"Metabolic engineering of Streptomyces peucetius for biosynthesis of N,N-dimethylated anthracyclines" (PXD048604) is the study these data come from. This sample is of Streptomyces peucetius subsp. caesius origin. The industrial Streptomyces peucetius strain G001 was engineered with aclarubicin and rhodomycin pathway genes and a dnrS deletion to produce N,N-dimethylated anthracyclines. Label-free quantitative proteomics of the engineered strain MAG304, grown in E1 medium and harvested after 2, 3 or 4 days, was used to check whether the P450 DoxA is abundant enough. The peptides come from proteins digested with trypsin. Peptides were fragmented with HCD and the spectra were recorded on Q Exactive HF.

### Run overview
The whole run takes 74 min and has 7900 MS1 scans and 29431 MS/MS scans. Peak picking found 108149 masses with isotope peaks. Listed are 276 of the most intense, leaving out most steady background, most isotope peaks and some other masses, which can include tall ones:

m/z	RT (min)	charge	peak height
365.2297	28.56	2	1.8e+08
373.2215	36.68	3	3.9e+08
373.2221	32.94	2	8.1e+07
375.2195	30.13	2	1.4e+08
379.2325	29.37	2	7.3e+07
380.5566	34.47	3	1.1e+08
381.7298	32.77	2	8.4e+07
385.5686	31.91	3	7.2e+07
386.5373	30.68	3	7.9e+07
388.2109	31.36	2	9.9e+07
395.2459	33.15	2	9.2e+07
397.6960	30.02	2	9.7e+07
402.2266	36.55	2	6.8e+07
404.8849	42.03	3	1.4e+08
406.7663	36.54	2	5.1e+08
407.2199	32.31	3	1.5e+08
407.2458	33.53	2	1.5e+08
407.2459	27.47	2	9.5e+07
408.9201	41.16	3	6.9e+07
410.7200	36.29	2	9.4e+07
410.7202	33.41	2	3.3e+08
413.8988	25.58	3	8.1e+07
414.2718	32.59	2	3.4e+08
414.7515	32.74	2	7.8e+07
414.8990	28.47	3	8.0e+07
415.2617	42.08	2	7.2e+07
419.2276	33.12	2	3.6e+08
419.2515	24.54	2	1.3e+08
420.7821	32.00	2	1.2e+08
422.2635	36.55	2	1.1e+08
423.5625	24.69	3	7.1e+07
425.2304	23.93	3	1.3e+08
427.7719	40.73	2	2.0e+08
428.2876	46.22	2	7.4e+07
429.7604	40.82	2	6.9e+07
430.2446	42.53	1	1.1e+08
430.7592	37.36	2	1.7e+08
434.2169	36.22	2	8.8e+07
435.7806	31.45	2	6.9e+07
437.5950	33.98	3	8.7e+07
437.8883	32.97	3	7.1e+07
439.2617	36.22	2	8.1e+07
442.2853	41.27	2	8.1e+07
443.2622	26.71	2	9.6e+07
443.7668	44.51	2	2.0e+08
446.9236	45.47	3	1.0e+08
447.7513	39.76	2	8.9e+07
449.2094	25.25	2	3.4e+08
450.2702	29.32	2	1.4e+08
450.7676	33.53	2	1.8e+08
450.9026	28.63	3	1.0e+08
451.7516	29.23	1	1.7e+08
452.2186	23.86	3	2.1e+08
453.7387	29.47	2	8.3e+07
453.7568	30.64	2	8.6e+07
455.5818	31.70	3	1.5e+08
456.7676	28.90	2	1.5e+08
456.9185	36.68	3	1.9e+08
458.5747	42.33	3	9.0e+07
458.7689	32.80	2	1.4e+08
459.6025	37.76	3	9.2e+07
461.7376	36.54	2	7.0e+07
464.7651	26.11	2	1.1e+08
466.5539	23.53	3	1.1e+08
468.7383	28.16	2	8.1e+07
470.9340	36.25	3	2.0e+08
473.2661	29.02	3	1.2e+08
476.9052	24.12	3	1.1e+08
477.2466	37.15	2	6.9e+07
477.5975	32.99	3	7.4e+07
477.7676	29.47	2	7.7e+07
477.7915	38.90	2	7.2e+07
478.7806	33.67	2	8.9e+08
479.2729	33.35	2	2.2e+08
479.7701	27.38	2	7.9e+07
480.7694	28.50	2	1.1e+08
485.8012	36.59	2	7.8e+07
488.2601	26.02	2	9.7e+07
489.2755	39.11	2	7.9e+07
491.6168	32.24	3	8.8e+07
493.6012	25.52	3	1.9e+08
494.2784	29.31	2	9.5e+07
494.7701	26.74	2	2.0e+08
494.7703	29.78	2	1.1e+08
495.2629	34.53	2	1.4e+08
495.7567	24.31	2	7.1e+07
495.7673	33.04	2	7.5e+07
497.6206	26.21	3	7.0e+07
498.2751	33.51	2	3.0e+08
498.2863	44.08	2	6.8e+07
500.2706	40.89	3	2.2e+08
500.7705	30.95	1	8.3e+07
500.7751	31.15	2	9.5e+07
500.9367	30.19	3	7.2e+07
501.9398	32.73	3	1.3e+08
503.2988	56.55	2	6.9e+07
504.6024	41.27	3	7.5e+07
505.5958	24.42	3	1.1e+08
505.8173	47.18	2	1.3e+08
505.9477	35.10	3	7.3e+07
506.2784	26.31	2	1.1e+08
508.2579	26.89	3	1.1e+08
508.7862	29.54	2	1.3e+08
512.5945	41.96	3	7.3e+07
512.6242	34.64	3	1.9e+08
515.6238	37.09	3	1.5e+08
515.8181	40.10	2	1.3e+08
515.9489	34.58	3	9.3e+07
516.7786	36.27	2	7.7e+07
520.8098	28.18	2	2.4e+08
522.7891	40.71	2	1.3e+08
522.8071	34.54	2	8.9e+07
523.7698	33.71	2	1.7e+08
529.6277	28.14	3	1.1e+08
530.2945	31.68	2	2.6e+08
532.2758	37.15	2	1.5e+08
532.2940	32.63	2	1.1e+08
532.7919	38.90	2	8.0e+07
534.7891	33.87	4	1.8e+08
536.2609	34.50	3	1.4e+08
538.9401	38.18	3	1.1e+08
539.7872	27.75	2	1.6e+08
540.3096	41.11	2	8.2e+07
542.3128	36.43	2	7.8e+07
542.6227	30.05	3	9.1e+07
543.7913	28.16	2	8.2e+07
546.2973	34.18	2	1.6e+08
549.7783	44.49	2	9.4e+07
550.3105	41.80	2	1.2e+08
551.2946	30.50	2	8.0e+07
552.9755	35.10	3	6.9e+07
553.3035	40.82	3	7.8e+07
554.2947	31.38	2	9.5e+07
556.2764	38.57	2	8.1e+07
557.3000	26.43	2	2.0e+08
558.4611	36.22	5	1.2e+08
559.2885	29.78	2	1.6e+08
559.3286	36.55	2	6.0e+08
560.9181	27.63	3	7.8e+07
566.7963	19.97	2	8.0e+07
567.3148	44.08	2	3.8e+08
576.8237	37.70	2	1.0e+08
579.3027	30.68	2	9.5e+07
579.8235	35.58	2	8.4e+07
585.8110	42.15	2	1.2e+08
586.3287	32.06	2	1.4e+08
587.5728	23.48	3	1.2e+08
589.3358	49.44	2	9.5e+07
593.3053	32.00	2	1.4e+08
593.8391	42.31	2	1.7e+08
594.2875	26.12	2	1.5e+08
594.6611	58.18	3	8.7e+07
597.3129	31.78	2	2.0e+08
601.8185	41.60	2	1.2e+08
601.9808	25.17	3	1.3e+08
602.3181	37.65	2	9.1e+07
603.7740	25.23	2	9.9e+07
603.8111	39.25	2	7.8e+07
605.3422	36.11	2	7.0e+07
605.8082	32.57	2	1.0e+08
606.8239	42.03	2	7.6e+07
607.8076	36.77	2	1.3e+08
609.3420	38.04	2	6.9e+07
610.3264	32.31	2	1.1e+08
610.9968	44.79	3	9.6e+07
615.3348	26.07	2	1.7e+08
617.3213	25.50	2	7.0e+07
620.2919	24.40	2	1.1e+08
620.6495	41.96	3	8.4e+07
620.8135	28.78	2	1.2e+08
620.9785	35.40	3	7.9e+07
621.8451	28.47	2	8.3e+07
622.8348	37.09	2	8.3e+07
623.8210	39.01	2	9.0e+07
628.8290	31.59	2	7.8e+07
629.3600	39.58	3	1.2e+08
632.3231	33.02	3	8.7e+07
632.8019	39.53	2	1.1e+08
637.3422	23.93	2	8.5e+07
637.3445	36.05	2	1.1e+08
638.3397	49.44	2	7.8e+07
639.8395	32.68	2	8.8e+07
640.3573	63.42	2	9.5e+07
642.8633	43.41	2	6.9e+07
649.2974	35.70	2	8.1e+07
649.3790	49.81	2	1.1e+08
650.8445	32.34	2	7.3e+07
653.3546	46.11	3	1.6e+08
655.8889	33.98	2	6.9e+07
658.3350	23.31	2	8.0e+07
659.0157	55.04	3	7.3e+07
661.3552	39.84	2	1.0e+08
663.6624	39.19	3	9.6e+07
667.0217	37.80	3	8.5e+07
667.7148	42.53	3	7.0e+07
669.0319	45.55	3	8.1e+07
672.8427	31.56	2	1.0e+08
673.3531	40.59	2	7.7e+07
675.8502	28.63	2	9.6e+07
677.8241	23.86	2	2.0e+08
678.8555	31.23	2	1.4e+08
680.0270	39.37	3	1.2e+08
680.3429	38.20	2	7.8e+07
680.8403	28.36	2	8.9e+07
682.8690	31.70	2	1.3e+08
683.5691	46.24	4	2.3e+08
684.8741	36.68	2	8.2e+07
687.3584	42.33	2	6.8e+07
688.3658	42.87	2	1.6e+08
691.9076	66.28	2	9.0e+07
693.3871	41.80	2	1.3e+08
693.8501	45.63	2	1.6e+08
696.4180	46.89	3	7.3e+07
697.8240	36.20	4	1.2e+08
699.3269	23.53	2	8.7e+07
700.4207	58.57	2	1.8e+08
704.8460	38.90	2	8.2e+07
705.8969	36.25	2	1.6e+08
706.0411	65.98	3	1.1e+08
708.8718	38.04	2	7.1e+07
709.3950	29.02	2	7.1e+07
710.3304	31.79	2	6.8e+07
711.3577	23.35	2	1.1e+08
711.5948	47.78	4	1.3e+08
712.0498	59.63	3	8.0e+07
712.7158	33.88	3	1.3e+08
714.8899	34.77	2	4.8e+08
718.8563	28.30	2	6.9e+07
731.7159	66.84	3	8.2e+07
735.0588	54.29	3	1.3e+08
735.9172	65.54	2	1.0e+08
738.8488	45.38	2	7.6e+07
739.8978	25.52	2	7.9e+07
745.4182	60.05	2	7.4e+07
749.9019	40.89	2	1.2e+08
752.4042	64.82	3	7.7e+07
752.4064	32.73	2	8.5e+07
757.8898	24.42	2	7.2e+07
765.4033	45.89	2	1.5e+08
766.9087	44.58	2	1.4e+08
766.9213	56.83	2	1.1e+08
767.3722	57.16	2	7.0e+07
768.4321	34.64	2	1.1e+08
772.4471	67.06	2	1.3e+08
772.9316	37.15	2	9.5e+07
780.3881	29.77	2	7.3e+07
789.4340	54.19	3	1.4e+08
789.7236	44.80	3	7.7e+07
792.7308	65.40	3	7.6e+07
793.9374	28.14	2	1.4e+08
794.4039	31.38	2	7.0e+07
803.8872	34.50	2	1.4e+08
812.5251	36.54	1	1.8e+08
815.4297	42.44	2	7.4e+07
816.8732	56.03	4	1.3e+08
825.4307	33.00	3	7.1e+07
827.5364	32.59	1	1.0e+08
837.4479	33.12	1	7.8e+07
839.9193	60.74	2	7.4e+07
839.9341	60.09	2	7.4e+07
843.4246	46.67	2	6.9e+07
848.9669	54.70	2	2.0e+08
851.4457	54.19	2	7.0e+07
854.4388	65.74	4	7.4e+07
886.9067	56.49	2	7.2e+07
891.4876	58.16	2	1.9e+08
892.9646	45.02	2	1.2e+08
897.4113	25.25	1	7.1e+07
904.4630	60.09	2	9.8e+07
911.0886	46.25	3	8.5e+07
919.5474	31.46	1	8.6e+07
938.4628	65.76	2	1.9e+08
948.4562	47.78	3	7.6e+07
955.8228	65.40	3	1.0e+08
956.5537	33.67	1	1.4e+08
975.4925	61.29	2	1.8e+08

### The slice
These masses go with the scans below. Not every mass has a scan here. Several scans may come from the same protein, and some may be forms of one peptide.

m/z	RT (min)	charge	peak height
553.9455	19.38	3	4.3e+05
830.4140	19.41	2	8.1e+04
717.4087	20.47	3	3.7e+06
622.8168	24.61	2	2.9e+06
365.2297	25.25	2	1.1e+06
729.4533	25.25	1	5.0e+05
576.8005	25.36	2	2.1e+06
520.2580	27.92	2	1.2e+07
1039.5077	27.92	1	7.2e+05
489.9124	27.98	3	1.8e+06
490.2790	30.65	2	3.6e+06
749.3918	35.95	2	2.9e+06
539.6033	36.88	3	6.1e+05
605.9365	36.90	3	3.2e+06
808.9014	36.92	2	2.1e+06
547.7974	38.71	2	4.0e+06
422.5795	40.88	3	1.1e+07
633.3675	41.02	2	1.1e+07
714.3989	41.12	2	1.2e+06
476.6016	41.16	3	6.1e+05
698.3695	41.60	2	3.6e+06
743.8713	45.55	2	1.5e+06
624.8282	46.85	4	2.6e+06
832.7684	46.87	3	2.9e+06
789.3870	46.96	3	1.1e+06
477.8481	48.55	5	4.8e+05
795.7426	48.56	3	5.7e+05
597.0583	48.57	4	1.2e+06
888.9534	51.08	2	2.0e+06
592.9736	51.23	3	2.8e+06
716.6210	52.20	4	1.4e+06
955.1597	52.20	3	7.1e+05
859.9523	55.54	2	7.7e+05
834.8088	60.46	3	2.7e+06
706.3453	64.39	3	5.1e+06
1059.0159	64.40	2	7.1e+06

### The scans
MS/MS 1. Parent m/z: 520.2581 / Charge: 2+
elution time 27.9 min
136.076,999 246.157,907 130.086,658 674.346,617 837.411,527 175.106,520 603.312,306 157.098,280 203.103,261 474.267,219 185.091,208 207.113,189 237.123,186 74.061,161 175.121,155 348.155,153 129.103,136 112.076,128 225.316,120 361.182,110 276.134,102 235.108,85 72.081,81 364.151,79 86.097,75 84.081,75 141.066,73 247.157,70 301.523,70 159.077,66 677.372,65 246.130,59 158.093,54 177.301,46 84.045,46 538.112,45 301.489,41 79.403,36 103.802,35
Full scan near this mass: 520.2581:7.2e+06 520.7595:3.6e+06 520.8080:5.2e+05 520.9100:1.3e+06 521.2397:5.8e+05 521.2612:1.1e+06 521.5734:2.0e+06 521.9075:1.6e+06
Putative peptide: TTYAELDAR
Certainty: very high
Ions assigned: 175.121 = y1 | 246.157 = y2 | 361.182 = y3 | 474.267 = y4 | 603.312 = y5 | 674.346 = y6 | 837.411 = y7 | 203.103 = b2 | 158.093 = y1-NH3 | 185.091 = b2-H2O | 348.155 = b3-H2O | 74.061 = a1 | 175.106 = a2 | 207.113 = internal YA-CO | 235.108 = internal YA | 364.151 = internal YAE | 84.045 = immonium E-H2O | 86.097 = immonium L/I | 136.076 = immonium Y

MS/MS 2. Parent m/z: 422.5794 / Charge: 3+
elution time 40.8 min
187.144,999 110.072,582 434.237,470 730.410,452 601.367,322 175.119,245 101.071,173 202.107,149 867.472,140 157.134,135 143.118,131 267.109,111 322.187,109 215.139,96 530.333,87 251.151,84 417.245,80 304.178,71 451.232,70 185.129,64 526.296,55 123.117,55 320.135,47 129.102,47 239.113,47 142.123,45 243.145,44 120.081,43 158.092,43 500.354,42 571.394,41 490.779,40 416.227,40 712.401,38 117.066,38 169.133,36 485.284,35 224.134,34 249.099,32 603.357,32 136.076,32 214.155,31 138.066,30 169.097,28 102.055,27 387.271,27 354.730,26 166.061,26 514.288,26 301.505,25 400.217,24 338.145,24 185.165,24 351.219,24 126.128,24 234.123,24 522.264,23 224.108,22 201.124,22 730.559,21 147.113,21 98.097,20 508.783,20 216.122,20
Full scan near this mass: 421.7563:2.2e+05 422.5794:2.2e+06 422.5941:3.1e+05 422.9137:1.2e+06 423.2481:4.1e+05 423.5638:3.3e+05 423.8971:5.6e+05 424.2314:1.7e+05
Putative peptide: TLALHEALLER
Certainty: very high
Ions assigned: 175.119 = y1 | 417.245 = y3 | 530.333 = y4 | 601.367 = y5 | 730.410 = y6 | 867.472 = y7 | 434.237 = y7(2+) | 490.779 = y8(2+) | 526.296 = y9(2+) | 215.139 = b2 | 158.092 = y1-NH3 | 400.217 = y3-NH3 | 712.401 = y6-H2O | 187.144 = a2 | 157.134 = internal LA-CO | 185.129 = internal LA | 239.113 = internal HE-CO | 249.099 = internal HE-H2O | 251.151 = internal LH | 267.109 = internal HE | 320.135 = internal HEA-H2O | 322.187 = internal ALH | 338.145 = internal HEA | 451.232 = internal ALHE | 102.055 = immonium E | 110.072 = immonium H

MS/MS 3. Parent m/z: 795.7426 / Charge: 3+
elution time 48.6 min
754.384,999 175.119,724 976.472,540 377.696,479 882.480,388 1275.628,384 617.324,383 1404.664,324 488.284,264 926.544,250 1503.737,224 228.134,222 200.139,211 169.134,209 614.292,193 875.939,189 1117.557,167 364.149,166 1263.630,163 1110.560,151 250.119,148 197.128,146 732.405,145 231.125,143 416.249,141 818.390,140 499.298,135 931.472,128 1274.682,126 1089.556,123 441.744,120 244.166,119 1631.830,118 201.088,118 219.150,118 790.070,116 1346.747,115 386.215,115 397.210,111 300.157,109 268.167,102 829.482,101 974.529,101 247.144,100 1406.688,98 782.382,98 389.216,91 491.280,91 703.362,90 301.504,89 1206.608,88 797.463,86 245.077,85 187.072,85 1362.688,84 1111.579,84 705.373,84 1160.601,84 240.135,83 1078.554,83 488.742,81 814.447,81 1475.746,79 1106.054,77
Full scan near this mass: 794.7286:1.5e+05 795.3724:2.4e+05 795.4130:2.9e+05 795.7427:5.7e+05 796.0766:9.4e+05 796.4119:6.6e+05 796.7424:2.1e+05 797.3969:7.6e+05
Putative peptide: VFLRTDEDLADEVKHEVVDR
Certainty: very high
Ions assigned: 175.119 = y1 | 389.216 = y3 | 488.284 = y4 | 617.324 = y5 | 754.384 = y6 | 377.696 = y6(2+) | 882.480 = y7 | 441.744 = y7(2+) | 491.280 = y8(2+) | 705.373 = y12(2+) | 247.144 = b2 | 732.405 = b6 | 976.472 = b8 | 488.742 = b8(2+) | 1089.556 = b9 | 1160.601 = b10 | 1275.628 = b11 | 1404.664 = b12 | 1503.737 = b13 | 1631.830 = b14 | 1106.054 = b19(2+) | 300.157 = y5-H2O(2+) | 499.298 = b4-NH3 | 875.939 = b15-H2O(2+) | 219.150 = a2 | 1475.746 = a13 | 790.070 = parent-NH3(3+) | 187.072 = internal AD | 245.077 = internal DE

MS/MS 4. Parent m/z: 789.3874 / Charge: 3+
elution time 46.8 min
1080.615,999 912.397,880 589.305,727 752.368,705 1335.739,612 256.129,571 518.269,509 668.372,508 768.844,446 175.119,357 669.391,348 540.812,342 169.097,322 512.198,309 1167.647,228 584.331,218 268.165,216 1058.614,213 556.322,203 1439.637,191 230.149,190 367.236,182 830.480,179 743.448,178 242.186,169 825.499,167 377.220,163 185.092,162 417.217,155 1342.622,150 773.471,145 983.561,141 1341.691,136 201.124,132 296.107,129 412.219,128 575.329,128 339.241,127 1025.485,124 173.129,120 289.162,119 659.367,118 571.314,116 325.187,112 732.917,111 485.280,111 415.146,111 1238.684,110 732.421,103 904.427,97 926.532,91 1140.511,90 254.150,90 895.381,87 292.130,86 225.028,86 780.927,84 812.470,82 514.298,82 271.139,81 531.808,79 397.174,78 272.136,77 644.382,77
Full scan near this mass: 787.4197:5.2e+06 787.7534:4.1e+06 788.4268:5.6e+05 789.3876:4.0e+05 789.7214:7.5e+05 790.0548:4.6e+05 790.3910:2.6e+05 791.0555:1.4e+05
Putative peptide: TKFPGLVSPPSDDIC(cam)YATQNR
Certainty: very high
Ions assigned: 175.119 = y1 | 289.162 = y2 | 417.217 = y3 | 518.269 = y4 | 589.305 = y5 | 752.368 = y6 | 912.397 = y7 | 1025.485 = y8 | 1140.511 = y9 | 1439.637 = y12 | 768.844 = y13(2+) | 230.149 = b2 | 377.220 = b3 | 644.382 = b6 | 743.448 = b7 | 830.480 = b8 | 556.322 = b11(2+) | 1341.691 = b13 | 272.136 = y2-NH3 | 895.381 = y7-NH3 | 812.470 = b8-H2O | 185.092 = internal SP | 268.165 = internal PGL | 367.236 = internal PGLV | 397.174 = internal PPSD | 415.146 = internal PSDD | 512.198 = internal PPSDD

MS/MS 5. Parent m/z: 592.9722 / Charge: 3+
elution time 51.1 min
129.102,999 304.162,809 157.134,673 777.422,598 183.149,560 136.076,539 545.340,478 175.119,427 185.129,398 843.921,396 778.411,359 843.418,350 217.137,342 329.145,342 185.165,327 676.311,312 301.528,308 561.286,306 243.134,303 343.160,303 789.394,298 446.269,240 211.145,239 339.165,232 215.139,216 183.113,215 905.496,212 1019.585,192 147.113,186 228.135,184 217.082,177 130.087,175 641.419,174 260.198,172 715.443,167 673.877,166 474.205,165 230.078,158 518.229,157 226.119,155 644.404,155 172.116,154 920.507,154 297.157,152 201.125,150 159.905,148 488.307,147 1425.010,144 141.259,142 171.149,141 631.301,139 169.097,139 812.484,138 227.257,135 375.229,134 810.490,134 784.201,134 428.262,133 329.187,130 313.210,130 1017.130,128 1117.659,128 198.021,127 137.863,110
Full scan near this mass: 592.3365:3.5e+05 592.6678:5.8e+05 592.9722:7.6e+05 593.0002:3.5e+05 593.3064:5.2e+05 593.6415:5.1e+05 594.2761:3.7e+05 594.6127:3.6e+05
Putative peptide: ALMGDQAYDPAVVASIR
Certainty: very high
Ions assigned: 175.119 = y1 | 375.229 = y3 | 446.269 = y4 | 545.340 = y5 | 644.404 = y6 | 715.443 = y7 | 812.484 = y8 | 185.129 = b2 | 428.262 = y4-H2O | 157.134 = a2 | 136.076 = immonium Y

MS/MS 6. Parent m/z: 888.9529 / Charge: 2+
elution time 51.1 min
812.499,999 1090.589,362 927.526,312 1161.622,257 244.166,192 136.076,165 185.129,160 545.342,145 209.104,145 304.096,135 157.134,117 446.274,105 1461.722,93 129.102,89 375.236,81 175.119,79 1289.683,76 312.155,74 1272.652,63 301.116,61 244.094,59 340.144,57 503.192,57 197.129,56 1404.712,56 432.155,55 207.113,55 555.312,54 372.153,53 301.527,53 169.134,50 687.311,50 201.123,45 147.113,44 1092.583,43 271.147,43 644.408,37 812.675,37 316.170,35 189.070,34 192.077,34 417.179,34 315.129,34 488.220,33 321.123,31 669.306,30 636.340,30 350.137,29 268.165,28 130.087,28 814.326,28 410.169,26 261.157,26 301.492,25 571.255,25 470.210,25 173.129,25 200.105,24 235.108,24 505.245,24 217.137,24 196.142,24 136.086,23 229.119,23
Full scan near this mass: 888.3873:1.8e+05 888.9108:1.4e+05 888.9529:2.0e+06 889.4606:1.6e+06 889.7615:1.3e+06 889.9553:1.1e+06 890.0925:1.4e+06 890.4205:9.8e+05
The same neutral mass as scan 5, in a different charge state and at about the same time. Recurring here: that scan's b2, y1, y3, y4, y5, y6 and y8.
Putative peptide: ALMGDQAYDPAVVASIR
Certainty: very high
Ions assigned: 175.119 = y1 | 375.236 = y3 | 446.274 = y4 | 545.342 = y5 | 644.408 = y6 | 812.499 = y8 | 927.526 = y9 | 1090.589 = y10 | 1161.622 = y11 | 1289.683 = y12 | 1404.712 = y13 | 1461.722 = y14 | 185.129 = b2 | 316.170 = b3 | 488.220 = b5 | 687.311 = b7 | 1272.652 = y12-NH3 | 636.340 = y12-H2O(2+) | 470.210 = b5-H2O | 669.306 = b7-H2O | 157.134 = a2 | 173.129 = internal SI-CO | 189.070 = internal MG | 200.105 = internal QA | 201.123 = internal SI | 207.113 = internal AY-CO | 235.108 = internal AY | 244.094 = internal DQ | 268.165 = internal PAV | 301.116 = internal GDQ | 304.096 = internal MGD | 315.129 = internal DQA | 350.137 = internal AYD | 372.153 = internal GDQA | 417.179 = internal LMGD | 432.155 = internal MGDQ | 136.076 = immonium Y

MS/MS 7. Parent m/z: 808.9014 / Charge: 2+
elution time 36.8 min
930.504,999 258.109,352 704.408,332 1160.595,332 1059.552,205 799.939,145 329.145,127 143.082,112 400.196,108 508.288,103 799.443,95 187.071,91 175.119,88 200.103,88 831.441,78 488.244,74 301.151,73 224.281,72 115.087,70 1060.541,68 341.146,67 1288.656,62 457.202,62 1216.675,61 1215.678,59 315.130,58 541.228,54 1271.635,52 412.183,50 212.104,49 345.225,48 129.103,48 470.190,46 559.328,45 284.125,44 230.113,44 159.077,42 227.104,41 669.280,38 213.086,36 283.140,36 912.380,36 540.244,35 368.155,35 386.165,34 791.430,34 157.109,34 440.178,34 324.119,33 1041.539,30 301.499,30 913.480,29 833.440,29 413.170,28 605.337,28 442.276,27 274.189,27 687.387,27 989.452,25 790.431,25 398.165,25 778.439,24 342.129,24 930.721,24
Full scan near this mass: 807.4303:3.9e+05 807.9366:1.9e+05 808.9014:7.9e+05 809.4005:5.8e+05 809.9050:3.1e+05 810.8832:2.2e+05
Putative peptide: AADAQTEPEPVYARV
Certainty: very high
Ions assigned: 274.189 = y2 | 345.225 = y3 | 508.288 = y4 | 704.408 = y6 | 930.504 = y8 | 1059.552 = y9 | 1160.595 = y10 | 1288.656 = y11 | 143.082 = b2 | 258.109 = b3 | 329.145 = b4 | 457.202 = b5 | 687.387 = y6-NH3 | 913.480 = y8-NH3 | 1041.539 = y9-H2O | 1271.635 = y11-NH3 | 440.178 = b5-NH3 | 540.244 = b6-H2O | 541.228 = b6-NH3 | 669.280 = b7-H2O | 115.087 = a2 | 230.113 = a3 | 301.151 = a4 | 159.077 = internal AD-CO | 187.071 = internal AD | 200.103 = internal AQ | 227.104 = internal EP | 315.130 = internal DAQ | 386.165 = internal ADAQ

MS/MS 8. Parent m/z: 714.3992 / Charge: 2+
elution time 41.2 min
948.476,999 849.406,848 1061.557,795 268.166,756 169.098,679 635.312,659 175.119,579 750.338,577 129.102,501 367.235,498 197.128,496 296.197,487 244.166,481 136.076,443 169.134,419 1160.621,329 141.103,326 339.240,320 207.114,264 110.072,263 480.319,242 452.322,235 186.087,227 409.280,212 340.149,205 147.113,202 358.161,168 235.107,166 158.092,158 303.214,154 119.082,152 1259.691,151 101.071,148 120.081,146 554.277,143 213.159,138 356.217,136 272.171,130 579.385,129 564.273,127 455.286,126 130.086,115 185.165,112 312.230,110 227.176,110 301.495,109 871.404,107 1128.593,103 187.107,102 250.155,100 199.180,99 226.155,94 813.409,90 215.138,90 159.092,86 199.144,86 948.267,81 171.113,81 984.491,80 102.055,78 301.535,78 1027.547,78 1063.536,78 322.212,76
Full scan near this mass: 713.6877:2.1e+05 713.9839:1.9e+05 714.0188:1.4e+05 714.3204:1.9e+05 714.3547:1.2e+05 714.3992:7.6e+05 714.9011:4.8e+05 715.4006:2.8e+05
Putative peptide: APVVLVVDASSQSR
Certainty: very high
Ions assigned: 175.119 = y1 | 564.273 = y5 | 635.312 = y6 | 750.338 = y7 | 849.406 = y8 | 948.476 = y9 | 1061.557 = y10 | 1160.621 = y11 | 1259.691 = y12 | 169.098 = b2 | 268.166 = b3 | 367.235 = b4 | 480.319 = b5 | 579.385 = b6 | 158.092 = y1-NH3 | 250.155 = b3-H2O | 141.103 = a2 | 339.240 = a4 | 452.322 = a5 | 169.134 = internal PV-CO | 185.165 = internal VL-CO | 197.128 = internal PV | 199.144 = internal VV | 213.159 = internal VL | 296.197 = internal PVV | 312.230 = internal VVL | 409.280 = internal PVVL | 101.071 = immonium Q

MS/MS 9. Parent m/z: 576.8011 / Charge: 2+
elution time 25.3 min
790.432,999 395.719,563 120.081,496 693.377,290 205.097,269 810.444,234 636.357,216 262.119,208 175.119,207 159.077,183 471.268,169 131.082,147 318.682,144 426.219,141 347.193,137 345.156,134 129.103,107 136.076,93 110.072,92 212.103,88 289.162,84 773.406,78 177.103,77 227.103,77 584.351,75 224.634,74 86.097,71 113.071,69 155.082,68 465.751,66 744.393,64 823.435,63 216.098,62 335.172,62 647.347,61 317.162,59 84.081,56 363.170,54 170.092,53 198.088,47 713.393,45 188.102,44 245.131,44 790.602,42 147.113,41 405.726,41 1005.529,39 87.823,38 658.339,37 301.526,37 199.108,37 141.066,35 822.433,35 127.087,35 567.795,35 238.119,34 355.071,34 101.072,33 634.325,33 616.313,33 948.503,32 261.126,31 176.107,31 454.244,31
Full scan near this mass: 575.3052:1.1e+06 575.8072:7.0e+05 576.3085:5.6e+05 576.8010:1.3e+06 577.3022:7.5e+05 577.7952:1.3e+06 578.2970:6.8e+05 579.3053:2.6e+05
Putative peptide: FGGTPGPLHNR
Certainty: very high
Ions assigned: 175.119 = y1 | 289.162 = y2 | 426.219 = y3 | 636.357 = y5 | 318.682 = y5(2+) | 693.377 = y6 | 347.193 = y6(2+) | 790.432 = y7 | 395.719 = y7(2+) | 948.503 = y9 | 1005.529 = y10 | 205.097 = b2 | 262.119 = b3 | 363.170 = b4 | 773.406 = y7-NH3 | 465.751 = y9-H2O(2+) | 345.156 = b4-H2O | 177.103 = a2 | 335.172 = a4 | 567.795 = parent-H2O(2+) | 127.087 = internal PG-CO | 131.082 = internal GT-CO | 141.066 = internal GT-H2O | 155.082 = internal PG | 159.077 = internal GT | 198.088 = internal GGT-H2O | 199.108 = internal TP | 216.098 = internal GGT | 86.097 = immonium L/I | 110.072 = immonium H | 120.081 = immonium F

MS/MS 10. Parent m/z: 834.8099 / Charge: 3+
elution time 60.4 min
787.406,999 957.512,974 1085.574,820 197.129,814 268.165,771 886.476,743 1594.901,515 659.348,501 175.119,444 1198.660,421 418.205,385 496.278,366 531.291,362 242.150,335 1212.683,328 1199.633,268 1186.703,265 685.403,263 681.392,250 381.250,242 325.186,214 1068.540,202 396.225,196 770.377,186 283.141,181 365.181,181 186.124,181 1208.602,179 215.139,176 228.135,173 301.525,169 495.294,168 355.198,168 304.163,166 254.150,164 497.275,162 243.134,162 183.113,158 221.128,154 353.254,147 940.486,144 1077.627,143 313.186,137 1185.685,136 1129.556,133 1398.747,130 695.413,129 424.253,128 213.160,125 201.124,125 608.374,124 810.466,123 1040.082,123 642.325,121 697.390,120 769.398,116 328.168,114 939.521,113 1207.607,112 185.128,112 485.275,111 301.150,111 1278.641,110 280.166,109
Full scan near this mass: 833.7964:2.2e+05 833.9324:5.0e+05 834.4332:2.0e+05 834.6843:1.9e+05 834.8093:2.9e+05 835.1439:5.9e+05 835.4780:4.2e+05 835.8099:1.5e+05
Putative peptide: AGVPVAIDGKPVTVLQAVQQLNER
Certainty: very high
Ions assigned: 175.119 = y1 | 304.163 = y2 | 418.205 = y3 | 531.291 = y4 | 659.348 = y5 | 787.406 = y6 | 886.476 = y7 | 957.512 = y8 | 1085.574 = y9 | 1198.660 = y10 | 1594.901 = y14 | 1040.082 = y19(2+) | 228.135 = b3 | 325.186 = b4 | 424.253 = b5 | 495.294 = b6 | 608.374 = b7 | 642.325 = y5-NH3 | 769.398 = y6-H2O | 770.377 = y6-NH3 | 940.486 = y8-NH3 | 1068.540 = y9-NH3 | 183.113 = internal VT-H2O | 185.128 = internal AI | 186.124 = internal GK | 197.129 = internal VP | 201.124 = internal VT | 213.160 = internal VL | 242.150 = internal LQ | 254.150 = internal GVP | 268.165 = internal PVA | 301.150 = internal DGK | 313.186 = internal LQA | 381.250 = internal PVAI | 496.278 = internal PVAID

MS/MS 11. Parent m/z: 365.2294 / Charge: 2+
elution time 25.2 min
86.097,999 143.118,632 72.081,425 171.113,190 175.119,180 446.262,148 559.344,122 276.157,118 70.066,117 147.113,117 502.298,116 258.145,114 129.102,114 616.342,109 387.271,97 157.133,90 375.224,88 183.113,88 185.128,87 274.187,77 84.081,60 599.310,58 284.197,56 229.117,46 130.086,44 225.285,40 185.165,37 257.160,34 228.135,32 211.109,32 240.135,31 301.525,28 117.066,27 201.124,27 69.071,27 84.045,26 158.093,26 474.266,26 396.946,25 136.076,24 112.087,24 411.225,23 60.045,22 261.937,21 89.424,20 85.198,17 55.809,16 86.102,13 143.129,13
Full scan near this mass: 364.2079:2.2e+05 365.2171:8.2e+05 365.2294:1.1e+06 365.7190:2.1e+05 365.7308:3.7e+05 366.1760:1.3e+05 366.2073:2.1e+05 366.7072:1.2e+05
Putative peptide: AVIAVEK
Certainty: very high
Ions assigned: 147.113 = y1 | 276.157 = y2 | 375.224 = y3 | 446.262 = y4 | 559.344 = y5 | 171.113 = b2 | 284.197 = b3 | 129.102 = y1-H2O | 130.086 = y1-NH3 | 258.145 = y2-H2O | 143.118 = a2 | 157.133 = internal IA-CO | 185.128 = internal IA | 201.124 = internal VE-CO | 211.109 = internal VE-H2O | 229.117 = internal VE | 72.081 = immonium V | 84.045 = immonium E-H2O | 84.081 = immonium K-NH3 | 86.097 = immonium L/I

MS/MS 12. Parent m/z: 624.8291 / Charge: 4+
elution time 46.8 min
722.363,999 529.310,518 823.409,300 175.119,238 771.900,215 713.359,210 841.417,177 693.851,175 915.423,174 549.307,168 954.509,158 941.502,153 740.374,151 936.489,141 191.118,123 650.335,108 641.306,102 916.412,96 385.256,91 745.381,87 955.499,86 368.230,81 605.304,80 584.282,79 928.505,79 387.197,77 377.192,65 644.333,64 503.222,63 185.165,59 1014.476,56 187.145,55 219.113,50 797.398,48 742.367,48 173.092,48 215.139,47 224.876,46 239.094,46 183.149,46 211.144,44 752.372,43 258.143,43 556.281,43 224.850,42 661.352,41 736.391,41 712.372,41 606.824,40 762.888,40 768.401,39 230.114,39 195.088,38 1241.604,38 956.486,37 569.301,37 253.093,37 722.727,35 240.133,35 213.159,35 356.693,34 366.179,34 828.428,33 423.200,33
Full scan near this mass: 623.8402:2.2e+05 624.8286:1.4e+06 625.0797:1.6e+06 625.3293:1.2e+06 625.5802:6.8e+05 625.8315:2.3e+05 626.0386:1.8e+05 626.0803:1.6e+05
Putative peptide: AFLDHGVTLVGSSDRPVTDGSPLR
Certainty: very high
Ions assigned: 175.119 = y1 | 385.256 = y3 | 529.310 = y5 | 644.333 = y6 | 745.381 = y7 | 941.502 = y9 | 549.307 = y10(2+) | 606.824 = y11(2+) | 650.335 = y12(2+) | 693.851 = y13(2+) | 722.363 = y14(2+) | 771.900 = y15(2+) | 828.428 = y16(2+) | 928.505 = y18(2+) | 219.113 = b2 | 584.282 = b5 | 641.306 = b6 | 740.374 = b7 | 841.417 = b8 | 954.509 = b9 | 368.230 = y3-NH3 | 713.359 = y14-H2O(2+) | 762.888 = y15-H2O(2+) | 823.409 = b8-H2O | 936.489 = b9-H2O | 191.118 = a2 | 183.149 = internal PL-CO | 185.165 = internal LV-CO | 187.145 = internal TL-CO | 195.088 = internal HG | 211.144 = internal PL | 213.159 = internal LV | 215.139 = internal TL | 240.133 = internal GVT-H2O | 253.093 = internal DH | 258.143 = internal GVT | 366.179 = internal LDH | 423.200 = internal LDHG

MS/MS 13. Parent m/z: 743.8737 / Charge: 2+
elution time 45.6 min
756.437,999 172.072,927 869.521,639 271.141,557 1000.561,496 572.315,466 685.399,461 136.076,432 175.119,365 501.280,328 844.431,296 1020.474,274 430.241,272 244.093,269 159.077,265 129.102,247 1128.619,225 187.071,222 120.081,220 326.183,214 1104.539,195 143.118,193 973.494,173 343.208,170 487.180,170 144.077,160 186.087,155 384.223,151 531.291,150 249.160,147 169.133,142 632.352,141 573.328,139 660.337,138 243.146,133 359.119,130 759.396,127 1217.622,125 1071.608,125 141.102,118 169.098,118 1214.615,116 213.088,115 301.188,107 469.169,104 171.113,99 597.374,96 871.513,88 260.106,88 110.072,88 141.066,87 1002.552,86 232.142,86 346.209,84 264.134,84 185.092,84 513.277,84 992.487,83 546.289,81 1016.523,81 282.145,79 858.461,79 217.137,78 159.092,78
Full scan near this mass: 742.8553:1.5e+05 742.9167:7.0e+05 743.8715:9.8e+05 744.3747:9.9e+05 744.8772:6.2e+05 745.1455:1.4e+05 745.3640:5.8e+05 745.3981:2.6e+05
Putative peptide: DAGN(deam)GAMIALAASPAR
Certainty: very high
Ions assigned: 175.119 = y1 | 343.208 = y3 | 430.241 = y4 | 501.280 = y5 | 572.315 = y6 | 685.399 = y7 | 756.437 = y8 | 869.521 = y9 | 1000.561 = y10 | 1071.608 = y11 | 1128.619 = y12 | 187.071 = b2 | 244.093 = b3 | 359.119 = b4 | 487.180 = b6 | 326.183 = y3-NH3 | 469.169 = b6-H2O | 159.077 = a2 | 141.102 = internal PA-CO | 169.098 = internal PA | 185.092 = internal SP | 260.106 = internal GAM

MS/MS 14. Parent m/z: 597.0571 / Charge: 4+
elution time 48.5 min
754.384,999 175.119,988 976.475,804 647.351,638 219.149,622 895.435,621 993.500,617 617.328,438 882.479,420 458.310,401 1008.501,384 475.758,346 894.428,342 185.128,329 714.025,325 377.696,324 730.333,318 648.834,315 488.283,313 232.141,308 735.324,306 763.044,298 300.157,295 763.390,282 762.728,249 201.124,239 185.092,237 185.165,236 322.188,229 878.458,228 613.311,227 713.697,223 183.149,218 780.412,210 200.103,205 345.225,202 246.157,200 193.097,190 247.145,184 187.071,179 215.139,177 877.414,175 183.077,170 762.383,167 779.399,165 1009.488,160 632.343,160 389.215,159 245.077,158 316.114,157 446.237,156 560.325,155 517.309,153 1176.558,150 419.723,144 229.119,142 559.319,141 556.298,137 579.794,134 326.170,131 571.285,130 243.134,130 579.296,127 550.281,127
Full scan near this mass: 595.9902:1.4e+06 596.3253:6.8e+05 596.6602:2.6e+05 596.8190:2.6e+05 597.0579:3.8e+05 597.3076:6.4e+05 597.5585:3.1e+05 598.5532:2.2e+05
Same neutral mass as scan 3, at another charge and at about the same time. The peaks in common include scan 3's b8, y1, y3, y4, y5, y6, y6(2+) and y7.
Putative peptide: VFLRTDEDLADEVKHEVVDR
Certainty: very high
Ions assigned: 175.119 = y1 | 389.215 = y3 | 488.283 = y4 | 617.328 = y5 | 754.384 = y6 | 377.696 = y6(2+) | 882.479 = y7 | 613.311 = y10(2+) | 648.834 = y11(2+) | 713.697 = y18(3+) | 247.145 = b2 | 976.475 = b8 | 300.157 = y5-H2O(2+) | 219.149 = a2 | 316.114 = internal ADE | 714.025 = y18(3+) iso1

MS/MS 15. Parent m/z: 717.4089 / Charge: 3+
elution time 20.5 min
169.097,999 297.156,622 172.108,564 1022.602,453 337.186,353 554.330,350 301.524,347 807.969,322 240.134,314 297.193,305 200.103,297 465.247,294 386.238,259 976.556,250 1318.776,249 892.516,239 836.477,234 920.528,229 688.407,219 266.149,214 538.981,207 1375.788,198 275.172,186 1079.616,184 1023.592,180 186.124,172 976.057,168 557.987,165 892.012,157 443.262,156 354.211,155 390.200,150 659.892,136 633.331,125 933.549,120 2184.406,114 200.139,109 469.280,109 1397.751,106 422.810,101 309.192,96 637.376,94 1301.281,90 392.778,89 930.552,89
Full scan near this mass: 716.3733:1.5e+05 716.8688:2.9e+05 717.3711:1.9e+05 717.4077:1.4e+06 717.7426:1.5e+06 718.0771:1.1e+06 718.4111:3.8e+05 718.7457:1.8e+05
Putative peptide: unidentified

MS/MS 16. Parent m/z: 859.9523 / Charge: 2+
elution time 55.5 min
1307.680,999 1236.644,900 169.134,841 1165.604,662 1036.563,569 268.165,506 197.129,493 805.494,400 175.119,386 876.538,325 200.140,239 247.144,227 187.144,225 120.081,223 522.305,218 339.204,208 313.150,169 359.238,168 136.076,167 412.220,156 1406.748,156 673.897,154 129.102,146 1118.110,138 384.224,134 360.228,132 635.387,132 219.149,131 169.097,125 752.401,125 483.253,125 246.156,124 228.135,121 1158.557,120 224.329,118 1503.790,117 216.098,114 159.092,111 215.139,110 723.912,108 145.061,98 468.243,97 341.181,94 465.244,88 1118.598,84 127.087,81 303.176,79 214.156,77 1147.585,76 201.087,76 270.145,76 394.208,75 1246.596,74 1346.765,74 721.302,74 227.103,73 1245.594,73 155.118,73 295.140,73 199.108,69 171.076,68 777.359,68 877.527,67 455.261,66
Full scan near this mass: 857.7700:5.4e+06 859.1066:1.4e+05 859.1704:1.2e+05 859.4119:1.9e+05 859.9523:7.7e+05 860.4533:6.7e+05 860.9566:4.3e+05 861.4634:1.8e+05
Putative peptide: SGAPVAAEC(cam)AGLLYLAR
Certainty: very high
Ions assigned: 175.119 = y1 | 246.156 = y2 | 359.238 = y3 | 522.305 = y4 | 635.387 = y5 | 805.494 = y7 | 876.538 = y8 | 1036.563 = y9 | 1165.604 = y10 | 1236.644 = y11 | 1307.680 = y12 | 1406.748 = y13 | 1503.790 = y14 | 752.401 = y14(2+) | 145.061 = b2 | 216.098 = b3 | 313.150 = b4 | 412.220 = b5 | 483.253 = b6 | 1147.585 = y10-H2O | 295.140 = b4-H2O | 394.208 = b5-H2O | 465.244 = b6-H2O | 384.224 = a5 | 455.261 = a6 | 169.097 = internal AP | 169.134 = internal PV-CO | 197.129 = internal PV | 201.087 = internal AE | 268.165 = internal APV | 339.204 = internal APVA | 468.243 = internal PVAAE | 136.076 = immonium Y

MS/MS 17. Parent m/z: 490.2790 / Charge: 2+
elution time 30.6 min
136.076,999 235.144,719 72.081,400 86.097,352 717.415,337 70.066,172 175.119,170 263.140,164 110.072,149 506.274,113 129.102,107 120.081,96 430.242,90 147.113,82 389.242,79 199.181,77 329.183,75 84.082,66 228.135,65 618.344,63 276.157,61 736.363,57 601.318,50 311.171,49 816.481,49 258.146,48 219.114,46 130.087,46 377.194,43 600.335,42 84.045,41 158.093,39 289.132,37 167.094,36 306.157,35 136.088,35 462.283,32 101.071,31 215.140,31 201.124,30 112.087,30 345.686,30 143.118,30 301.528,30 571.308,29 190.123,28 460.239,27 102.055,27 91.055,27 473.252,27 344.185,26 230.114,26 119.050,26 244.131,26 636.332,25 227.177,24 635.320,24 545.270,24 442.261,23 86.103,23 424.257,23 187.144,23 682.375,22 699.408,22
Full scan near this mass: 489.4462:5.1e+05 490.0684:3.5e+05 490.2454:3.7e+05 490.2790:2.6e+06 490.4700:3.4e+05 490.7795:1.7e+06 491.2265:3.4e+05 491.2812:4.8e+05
Putative peptide: YVVQTLEK
Certainty: very high
Ions assigned: 147.113 = y1 | 276.157 = y2 | 389.242 = y3 | 618.344 = y5 | 717.415 = y6 | 816.481 = y7 | 263.140 = b2 | 129.102 = y1-H2O | 130.087 = y1-NH3 | 258.146 = y2-H2O | 600.335 = y5-H2O | 601.318 = y5-NH3 | 699.408 = y6-H2O | 235.144 = a2 | 187.144 = internal TL-CO | 215.140 = internal TL | 228.135 = internal VQ | 230.114 = internal QT | 311.171 = internal VQT-H2O | 329.183 = internal VQT | 344.185 = internal TLE | 72.081 = immonium V | 84.045 = immonium E-H2O | 84.082 = immonium K-NH3 | 86.097 = immonium L/I | 101.071 = immonium Q | 102.055 = immonium E | 136.076 = immonium Y

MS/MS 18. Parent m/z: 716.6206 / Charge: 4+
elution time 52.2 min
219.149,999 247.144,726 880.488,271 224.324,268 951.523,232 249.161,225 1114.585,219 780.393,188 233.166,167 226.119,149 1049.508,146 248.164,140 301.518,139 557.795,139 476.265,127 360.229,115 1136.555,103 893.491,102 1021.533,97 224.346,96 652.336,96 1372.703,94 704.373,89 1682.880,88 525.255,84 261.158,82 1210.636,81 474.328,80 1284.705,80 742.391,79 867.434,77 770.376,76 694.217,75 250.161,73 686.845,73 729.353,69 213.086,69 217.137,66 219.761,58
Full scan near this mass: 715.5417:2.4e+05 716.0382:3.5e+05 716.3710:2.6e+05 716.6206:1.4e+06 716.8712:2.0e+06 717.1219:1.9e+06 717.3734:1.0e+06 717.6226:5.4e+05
Putative peptide: VFLYDDGQDKPLTSGLYAGPHDIITK
Certainty: high
Ions assigned: 248.164 = y2 | 474.328 = y4 | 880.488 = y8 | 951.523 = y9 | 476.265 = y9(2+) | 1114.585 = y10 | 557.795 = y10(2+) | 1284.705 = y12 | 704.373 = y20(3+) | 247.144 = b2 | 360.229 = b3 | 1210.636 = y11-NH3 | 219.149 = a2 | 226.119 = internal AGP | 233.166 = internal FL-CO | 261.158 = internal FL

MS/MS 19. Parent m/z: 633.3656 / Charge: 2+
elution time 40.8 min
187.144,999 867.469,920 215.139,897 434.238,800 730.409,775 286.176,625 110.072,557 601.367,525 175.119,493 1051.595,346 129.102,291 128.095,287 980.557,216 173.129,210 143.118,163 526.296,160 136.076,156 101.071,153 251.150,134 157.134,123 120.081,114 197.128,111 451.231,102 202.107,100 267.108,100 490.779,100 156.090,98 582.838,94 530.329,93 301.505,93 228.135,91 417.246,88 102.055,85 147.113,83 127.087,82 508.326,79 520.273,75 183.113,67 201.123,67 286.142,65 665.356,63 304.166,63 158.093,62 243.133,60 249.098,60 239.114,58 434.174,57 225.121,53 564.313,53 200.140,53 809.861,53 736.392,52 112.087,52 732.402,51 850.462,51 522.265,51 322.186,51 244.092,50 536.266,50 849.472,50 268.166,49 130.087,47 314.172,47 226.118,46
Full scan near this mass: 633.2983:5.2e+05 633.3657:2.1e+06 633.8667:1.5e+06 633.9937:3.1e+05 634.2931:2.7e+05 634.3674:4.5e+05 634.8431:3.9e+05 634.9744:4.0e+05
Same neutral mass as scan 2, at another charge and at about the same time. Recurring here: scan 2's y3, y4, y5, y6, y7, y7(2+), y8(2+) and y9(2+).
Putative peptide: TLALHEALLER
Certainty: very high
Ions assigned: 175.119 = y1 | 304.166 = y2 | 417.246 = y3 | 530.329 = y4 | 601.367 = y5 | 730.409 = y6 | 867.469 = y7 | 434.238 = y7(2+) | 980.557 = y8 | 490.779 = y8(2+) | 1051.595 = y9 | 526.296 = y9(2+) | 582.838 = y10(2+) | 215.139 = b2 | 286.176 = b3 | 665.356 = b6 | 736.392 = b7 | 849.472 = b8 | 158.093 = y1-NH3 | 197.128 = b2-H2O | 268.166 = b3-H2O | 187.144 = a2 | 225.121 = internal LE-H2O | 239.114 = internal HE-CO | 243.133 = internal LE | 249.098 = internal HE-H2O | 251.150 = internal LH | 267.108 = internal HE | 314.172 = internal EAL | 322.186 = internal ALH | 451.231 = internal ALHE | 102.055 = immonium E | 110.072 = immonium H | 112.087 = immonium R-NH3

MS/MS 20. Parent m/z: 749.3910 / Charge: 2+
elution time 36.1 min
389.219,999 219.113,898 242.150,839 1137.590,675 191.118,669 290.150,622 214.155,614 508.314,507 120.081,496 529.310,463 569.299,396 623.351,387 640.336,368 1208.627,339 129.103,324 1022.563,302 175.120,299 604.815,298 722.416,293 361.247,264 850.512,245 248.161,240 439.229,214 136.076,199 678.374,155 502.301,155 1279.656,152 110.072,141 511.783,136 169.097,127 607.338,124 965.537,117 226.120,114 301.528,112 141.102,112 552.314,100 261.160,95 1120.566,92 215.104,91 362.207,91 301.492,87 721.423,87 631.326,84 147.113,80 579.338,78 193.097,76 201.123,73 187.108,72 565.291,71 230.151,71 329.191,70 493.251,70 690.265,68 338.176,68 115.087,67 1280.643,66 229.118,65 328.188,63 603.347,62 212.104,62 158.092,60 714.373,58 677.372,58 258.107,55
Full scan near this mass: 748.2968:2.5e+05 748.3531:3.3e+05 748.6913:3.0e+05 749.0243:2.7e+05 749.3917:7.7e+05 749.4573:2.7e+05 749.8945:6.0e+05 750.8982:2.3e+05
Putative peptide: AFAAN(deam)GDKVAITYR
Certainty: very high
Ions assigned: 175.120 = y1 | 439.229 = y3 | 552.314 = y4 | 623.351 = y5 | 722.416 = y6 | 850.512 = y7 | 965.537 = y8 | 1022.563 = y9 | 511.783 = y9(2+) | 1137.590 = y10 | 569.299 = y10(2+) | 1208.627 = y11 | 604.815 = y11(2+) | 1279.656 = y12 | 640.336 = y12(2+) | 219.113 = b2 | 290.150 = b3 | 158.092 = y1-NH3 | 1120.566 = y10-NH3 | 631.326 = y12-H2O(2+) | 191.118 = a2 | 258.107 = internal AAN(deam) | 120.081 = immonium F | 136.076 = immonium Y

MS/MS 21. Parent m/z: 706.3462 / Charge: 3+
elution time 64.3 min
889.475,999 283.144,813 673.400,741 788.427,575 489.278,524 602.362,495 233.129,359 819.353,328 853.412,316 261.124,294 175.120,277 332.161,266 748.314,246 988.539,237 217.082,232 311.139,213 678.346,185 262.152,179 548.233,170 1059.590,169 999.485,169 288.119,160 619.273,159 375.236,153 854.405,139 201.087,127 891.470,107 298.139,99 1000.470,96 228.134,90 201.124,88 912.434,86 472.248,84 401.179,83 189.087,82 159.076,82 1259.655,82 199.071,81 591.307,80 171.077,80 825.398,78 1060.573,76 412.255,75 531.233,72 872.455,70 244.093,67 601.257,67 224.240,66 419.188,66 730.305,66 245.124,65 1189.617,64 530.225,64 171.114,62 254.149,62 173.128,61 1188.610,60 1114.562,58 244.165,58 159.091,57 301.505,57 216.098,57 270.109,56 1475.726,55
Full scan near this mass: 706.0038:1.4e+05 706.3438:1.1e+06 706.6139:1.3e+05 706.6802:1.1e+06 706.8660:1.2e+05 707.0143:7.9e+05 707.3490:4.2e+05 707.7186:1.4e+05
Putative peptide: FYPYASEAEAVTDALNLSR
Certainty: very high
Ions assigned: 175.120 = y1 | 262.152 = y2 | 375.236 = y3 | 489.278 = y4 | 602.362 = y5 | 673.400 = y6 | 788.427 = y7 | 889.475 = y8 | 988.539 = y9 | 1059.590 = y10 | 1188.610 = y11 | 1259.655 = y12 | 1475.726 = y14 | 311.139 = b2 | 245.124 = y2-NH3 | 472.248 = y4-NH3 | 872.455 = y8-NH3 | 283.144 = a2 | 159.076 = internal AS | 171.114 = internal AV | 173.128 = internal VT-CO | 189.087 = internal SE-CO | 199.071 = internal SE-H2O | 201.087 = internal EA | 201.124 = internal VT | 217.082 = internal SE | 228.134 = internal LN | 233.129 = internal YP-CO | 261.124 = internal YP | 270.109 = internal ASE-H2O | 288.119 = internal ASE | 332.161 = internal PYA | 412.255 = internal ALNL | 548.233 = internal PYASE | 619.273 = internal PYASEA | 1189.617 = y11 iso1

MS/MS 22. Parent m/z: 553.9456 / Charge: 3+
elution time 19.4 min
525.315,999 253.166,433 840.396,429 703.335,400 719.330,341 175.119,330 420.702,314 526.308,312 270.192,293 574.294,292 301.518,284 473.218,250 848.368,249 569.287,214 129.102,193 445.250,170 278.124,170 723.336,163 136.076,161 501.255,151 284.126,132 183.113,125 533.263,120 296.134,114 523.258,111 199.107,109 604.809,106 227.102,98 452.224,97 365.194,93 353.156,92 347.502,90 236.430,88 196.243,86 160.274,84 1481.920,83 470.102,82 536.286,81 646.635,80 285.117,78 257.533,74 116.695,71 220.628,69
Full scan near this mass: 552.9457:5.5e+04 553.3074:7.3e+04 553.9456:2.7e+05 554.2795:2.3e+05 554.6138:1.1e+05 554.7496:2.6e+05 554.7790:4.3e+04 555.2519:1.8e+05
Putative peptide: SAHGVAPTVHEEAAQR
Certainty: very high
Ions assigned: 175.119 = y1 | 445.250 = y4 | 574.294 = y5 | 703.335 = y6 | 840.396 = y7 | 420.702 = y7(2+) | 569.287 = y10(2+) | 604.809 = y11(2+) | 501.255 = y14(3+) | 296.134 = b3 | 353.156 = b4 | 452.224 = b5 | 523.258 = b6 | 278.124 = b3-H2O | 365.194 = internal AHGV

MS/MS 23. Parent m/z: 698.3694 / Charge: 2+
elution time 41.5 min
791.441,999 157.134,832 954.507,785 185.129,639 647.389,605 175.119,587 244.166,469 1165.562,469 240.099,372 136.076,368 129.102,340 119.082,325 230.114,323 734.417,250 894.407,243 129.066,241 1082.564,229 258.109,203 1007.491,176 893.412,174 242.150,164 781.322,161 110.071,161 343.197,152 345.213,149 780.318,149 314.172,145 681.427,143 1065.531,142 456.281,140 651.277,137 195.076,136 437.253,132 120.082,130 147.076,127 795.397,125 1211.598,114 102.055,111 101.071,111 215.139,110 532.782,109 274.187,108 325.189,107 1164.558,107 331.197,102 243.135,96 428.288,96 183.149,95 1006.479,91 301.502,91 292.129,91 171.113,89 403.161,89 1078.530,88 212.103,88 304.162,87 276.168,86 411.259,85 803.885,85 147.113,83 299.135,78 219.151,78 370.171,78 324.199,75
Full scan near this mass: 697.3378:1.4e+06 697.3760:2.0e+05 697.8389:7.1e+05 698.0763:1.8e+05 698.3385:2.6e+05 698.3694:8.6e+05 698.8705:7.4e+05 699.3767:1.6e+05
Putative peptide: ALEQYGSPIYVR
Certainty: very high
Ions assigned: 175.119 = y1 | 274.187 = y2 | 437.253 = y3 | 647.389 = y5 | 734.417 = y6 | 791.441 = y7 | 954.507 = y8 | 1082.564 = y9 | 1211.598 = y10 | 185.129 = b2 | 314.172 = b3 | 1065.531 = y9-NH3 | 532.782 = y9-H2O(2+) | 157.134 = a2 | 215.139 = internal LE-CO | 230.114 = internal EQ-CO | 240.099 = internal EQ-H2O | 243.135 = internal LE | 258.109 = internal EQ | 292.129 = internal QY | 101.071 = immonium Q | 102.055 = immonium E | 136.076 = immonium Y

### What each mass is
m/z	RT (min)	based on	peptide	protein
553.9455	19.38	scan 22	SAHGVAPTVHEEAAQR	ispH
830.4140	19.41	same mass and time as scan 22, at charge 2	SAHGVAPTVHEEAAQR	ispH
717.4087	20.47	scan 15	unknown	-
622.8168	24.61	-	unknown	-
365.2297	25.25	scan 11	AVIAVEK	ispH
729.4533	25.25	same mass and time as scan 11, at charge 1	AVIAVEK	ispH
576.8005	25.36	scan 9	FGGTPGPLHNR	-
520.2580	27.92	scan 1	TTYAELDAR	-
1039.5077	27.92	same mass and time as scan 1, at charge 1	TTYAELDAR	-
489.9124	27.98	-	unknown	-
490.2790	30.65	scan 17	YVVQTLEK	ispH
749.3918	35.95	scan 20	AFAAN(deam)GDKVAITYR	-
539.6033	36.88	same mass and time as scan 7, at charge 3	AADAQTEPEPVYARV	-
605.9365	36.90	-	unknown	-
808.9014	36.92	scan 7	AADAQTEPEPVYARV	-
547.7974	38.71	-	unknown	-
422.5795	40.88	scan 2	TLALHEALLER	-
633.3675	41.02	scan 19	TLALHEALLER	-
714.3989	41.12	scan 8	APVVLVVDASSQSR	cobB
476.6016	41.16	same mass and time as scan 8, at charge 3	APVVLVVDASSQSR	cobB
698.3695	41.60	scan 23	ALEQYGSPIYVR	ispH
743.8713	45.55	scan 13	DAGN(deam)GAMIALAASPAR	-
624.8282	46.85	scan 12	AFLDHGVTLVGSSDRPVTDGSPLR	-
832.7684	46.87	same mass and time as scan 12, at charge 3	AFLDHGVTLVGSSDRPVTDGSPLR	-
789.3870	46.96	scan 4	TKFPGLVSPPSDDIC(cam)YATQNR	ispH
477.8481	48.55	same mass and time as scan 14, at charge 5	VFLRTDEDLADEVKHEVVDR	-
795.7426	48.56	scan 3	VFLRTDEDLADEVKHEVVDR	-
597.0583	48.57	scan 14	VFLRTDEDLADEVKHEVVDR	-
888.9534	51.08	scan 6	ALMGDQAYDPAVVASIR	-
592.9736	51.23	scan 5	ALMGDQAYDPAVVASIR	-
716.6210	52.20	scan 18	VFLYDDGQDKPLTSGLYAGPHDIITK	-
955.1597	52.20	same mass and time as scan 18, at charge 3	VFLYDDGQDKPLTSGLYAGPHDIITK	-
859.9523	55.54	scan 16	SGAPVAAEC(cam)AGLLYLAR	cobB
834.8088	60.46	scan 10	AGVPVAIDGKPVTVLQAVQQLNER	-
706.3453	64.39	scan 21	FYPYASEAEAVTDALNLSR	-
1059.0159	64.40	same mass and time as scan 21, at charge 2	FYPYASEAEAVTDALNLSR	-

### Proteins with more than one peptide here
- Scans 4, 11, 17, 22 and 23: 5 peptides of 4-hydroxy-3-methylbut-2-enyl diphosphate reductase (ispH, A0ABY6IAZ0). These scans cover residues 25-43, 51-58, 79-94 and 187-207 of its 331 residues.
- Scans 8 and 16: 2 peptides of Hydrogenobyrinate a,c-diamide synthase (cobB, A0ABY6I389). These scans cover residues 114-127 and 343-359 of its 464 residues.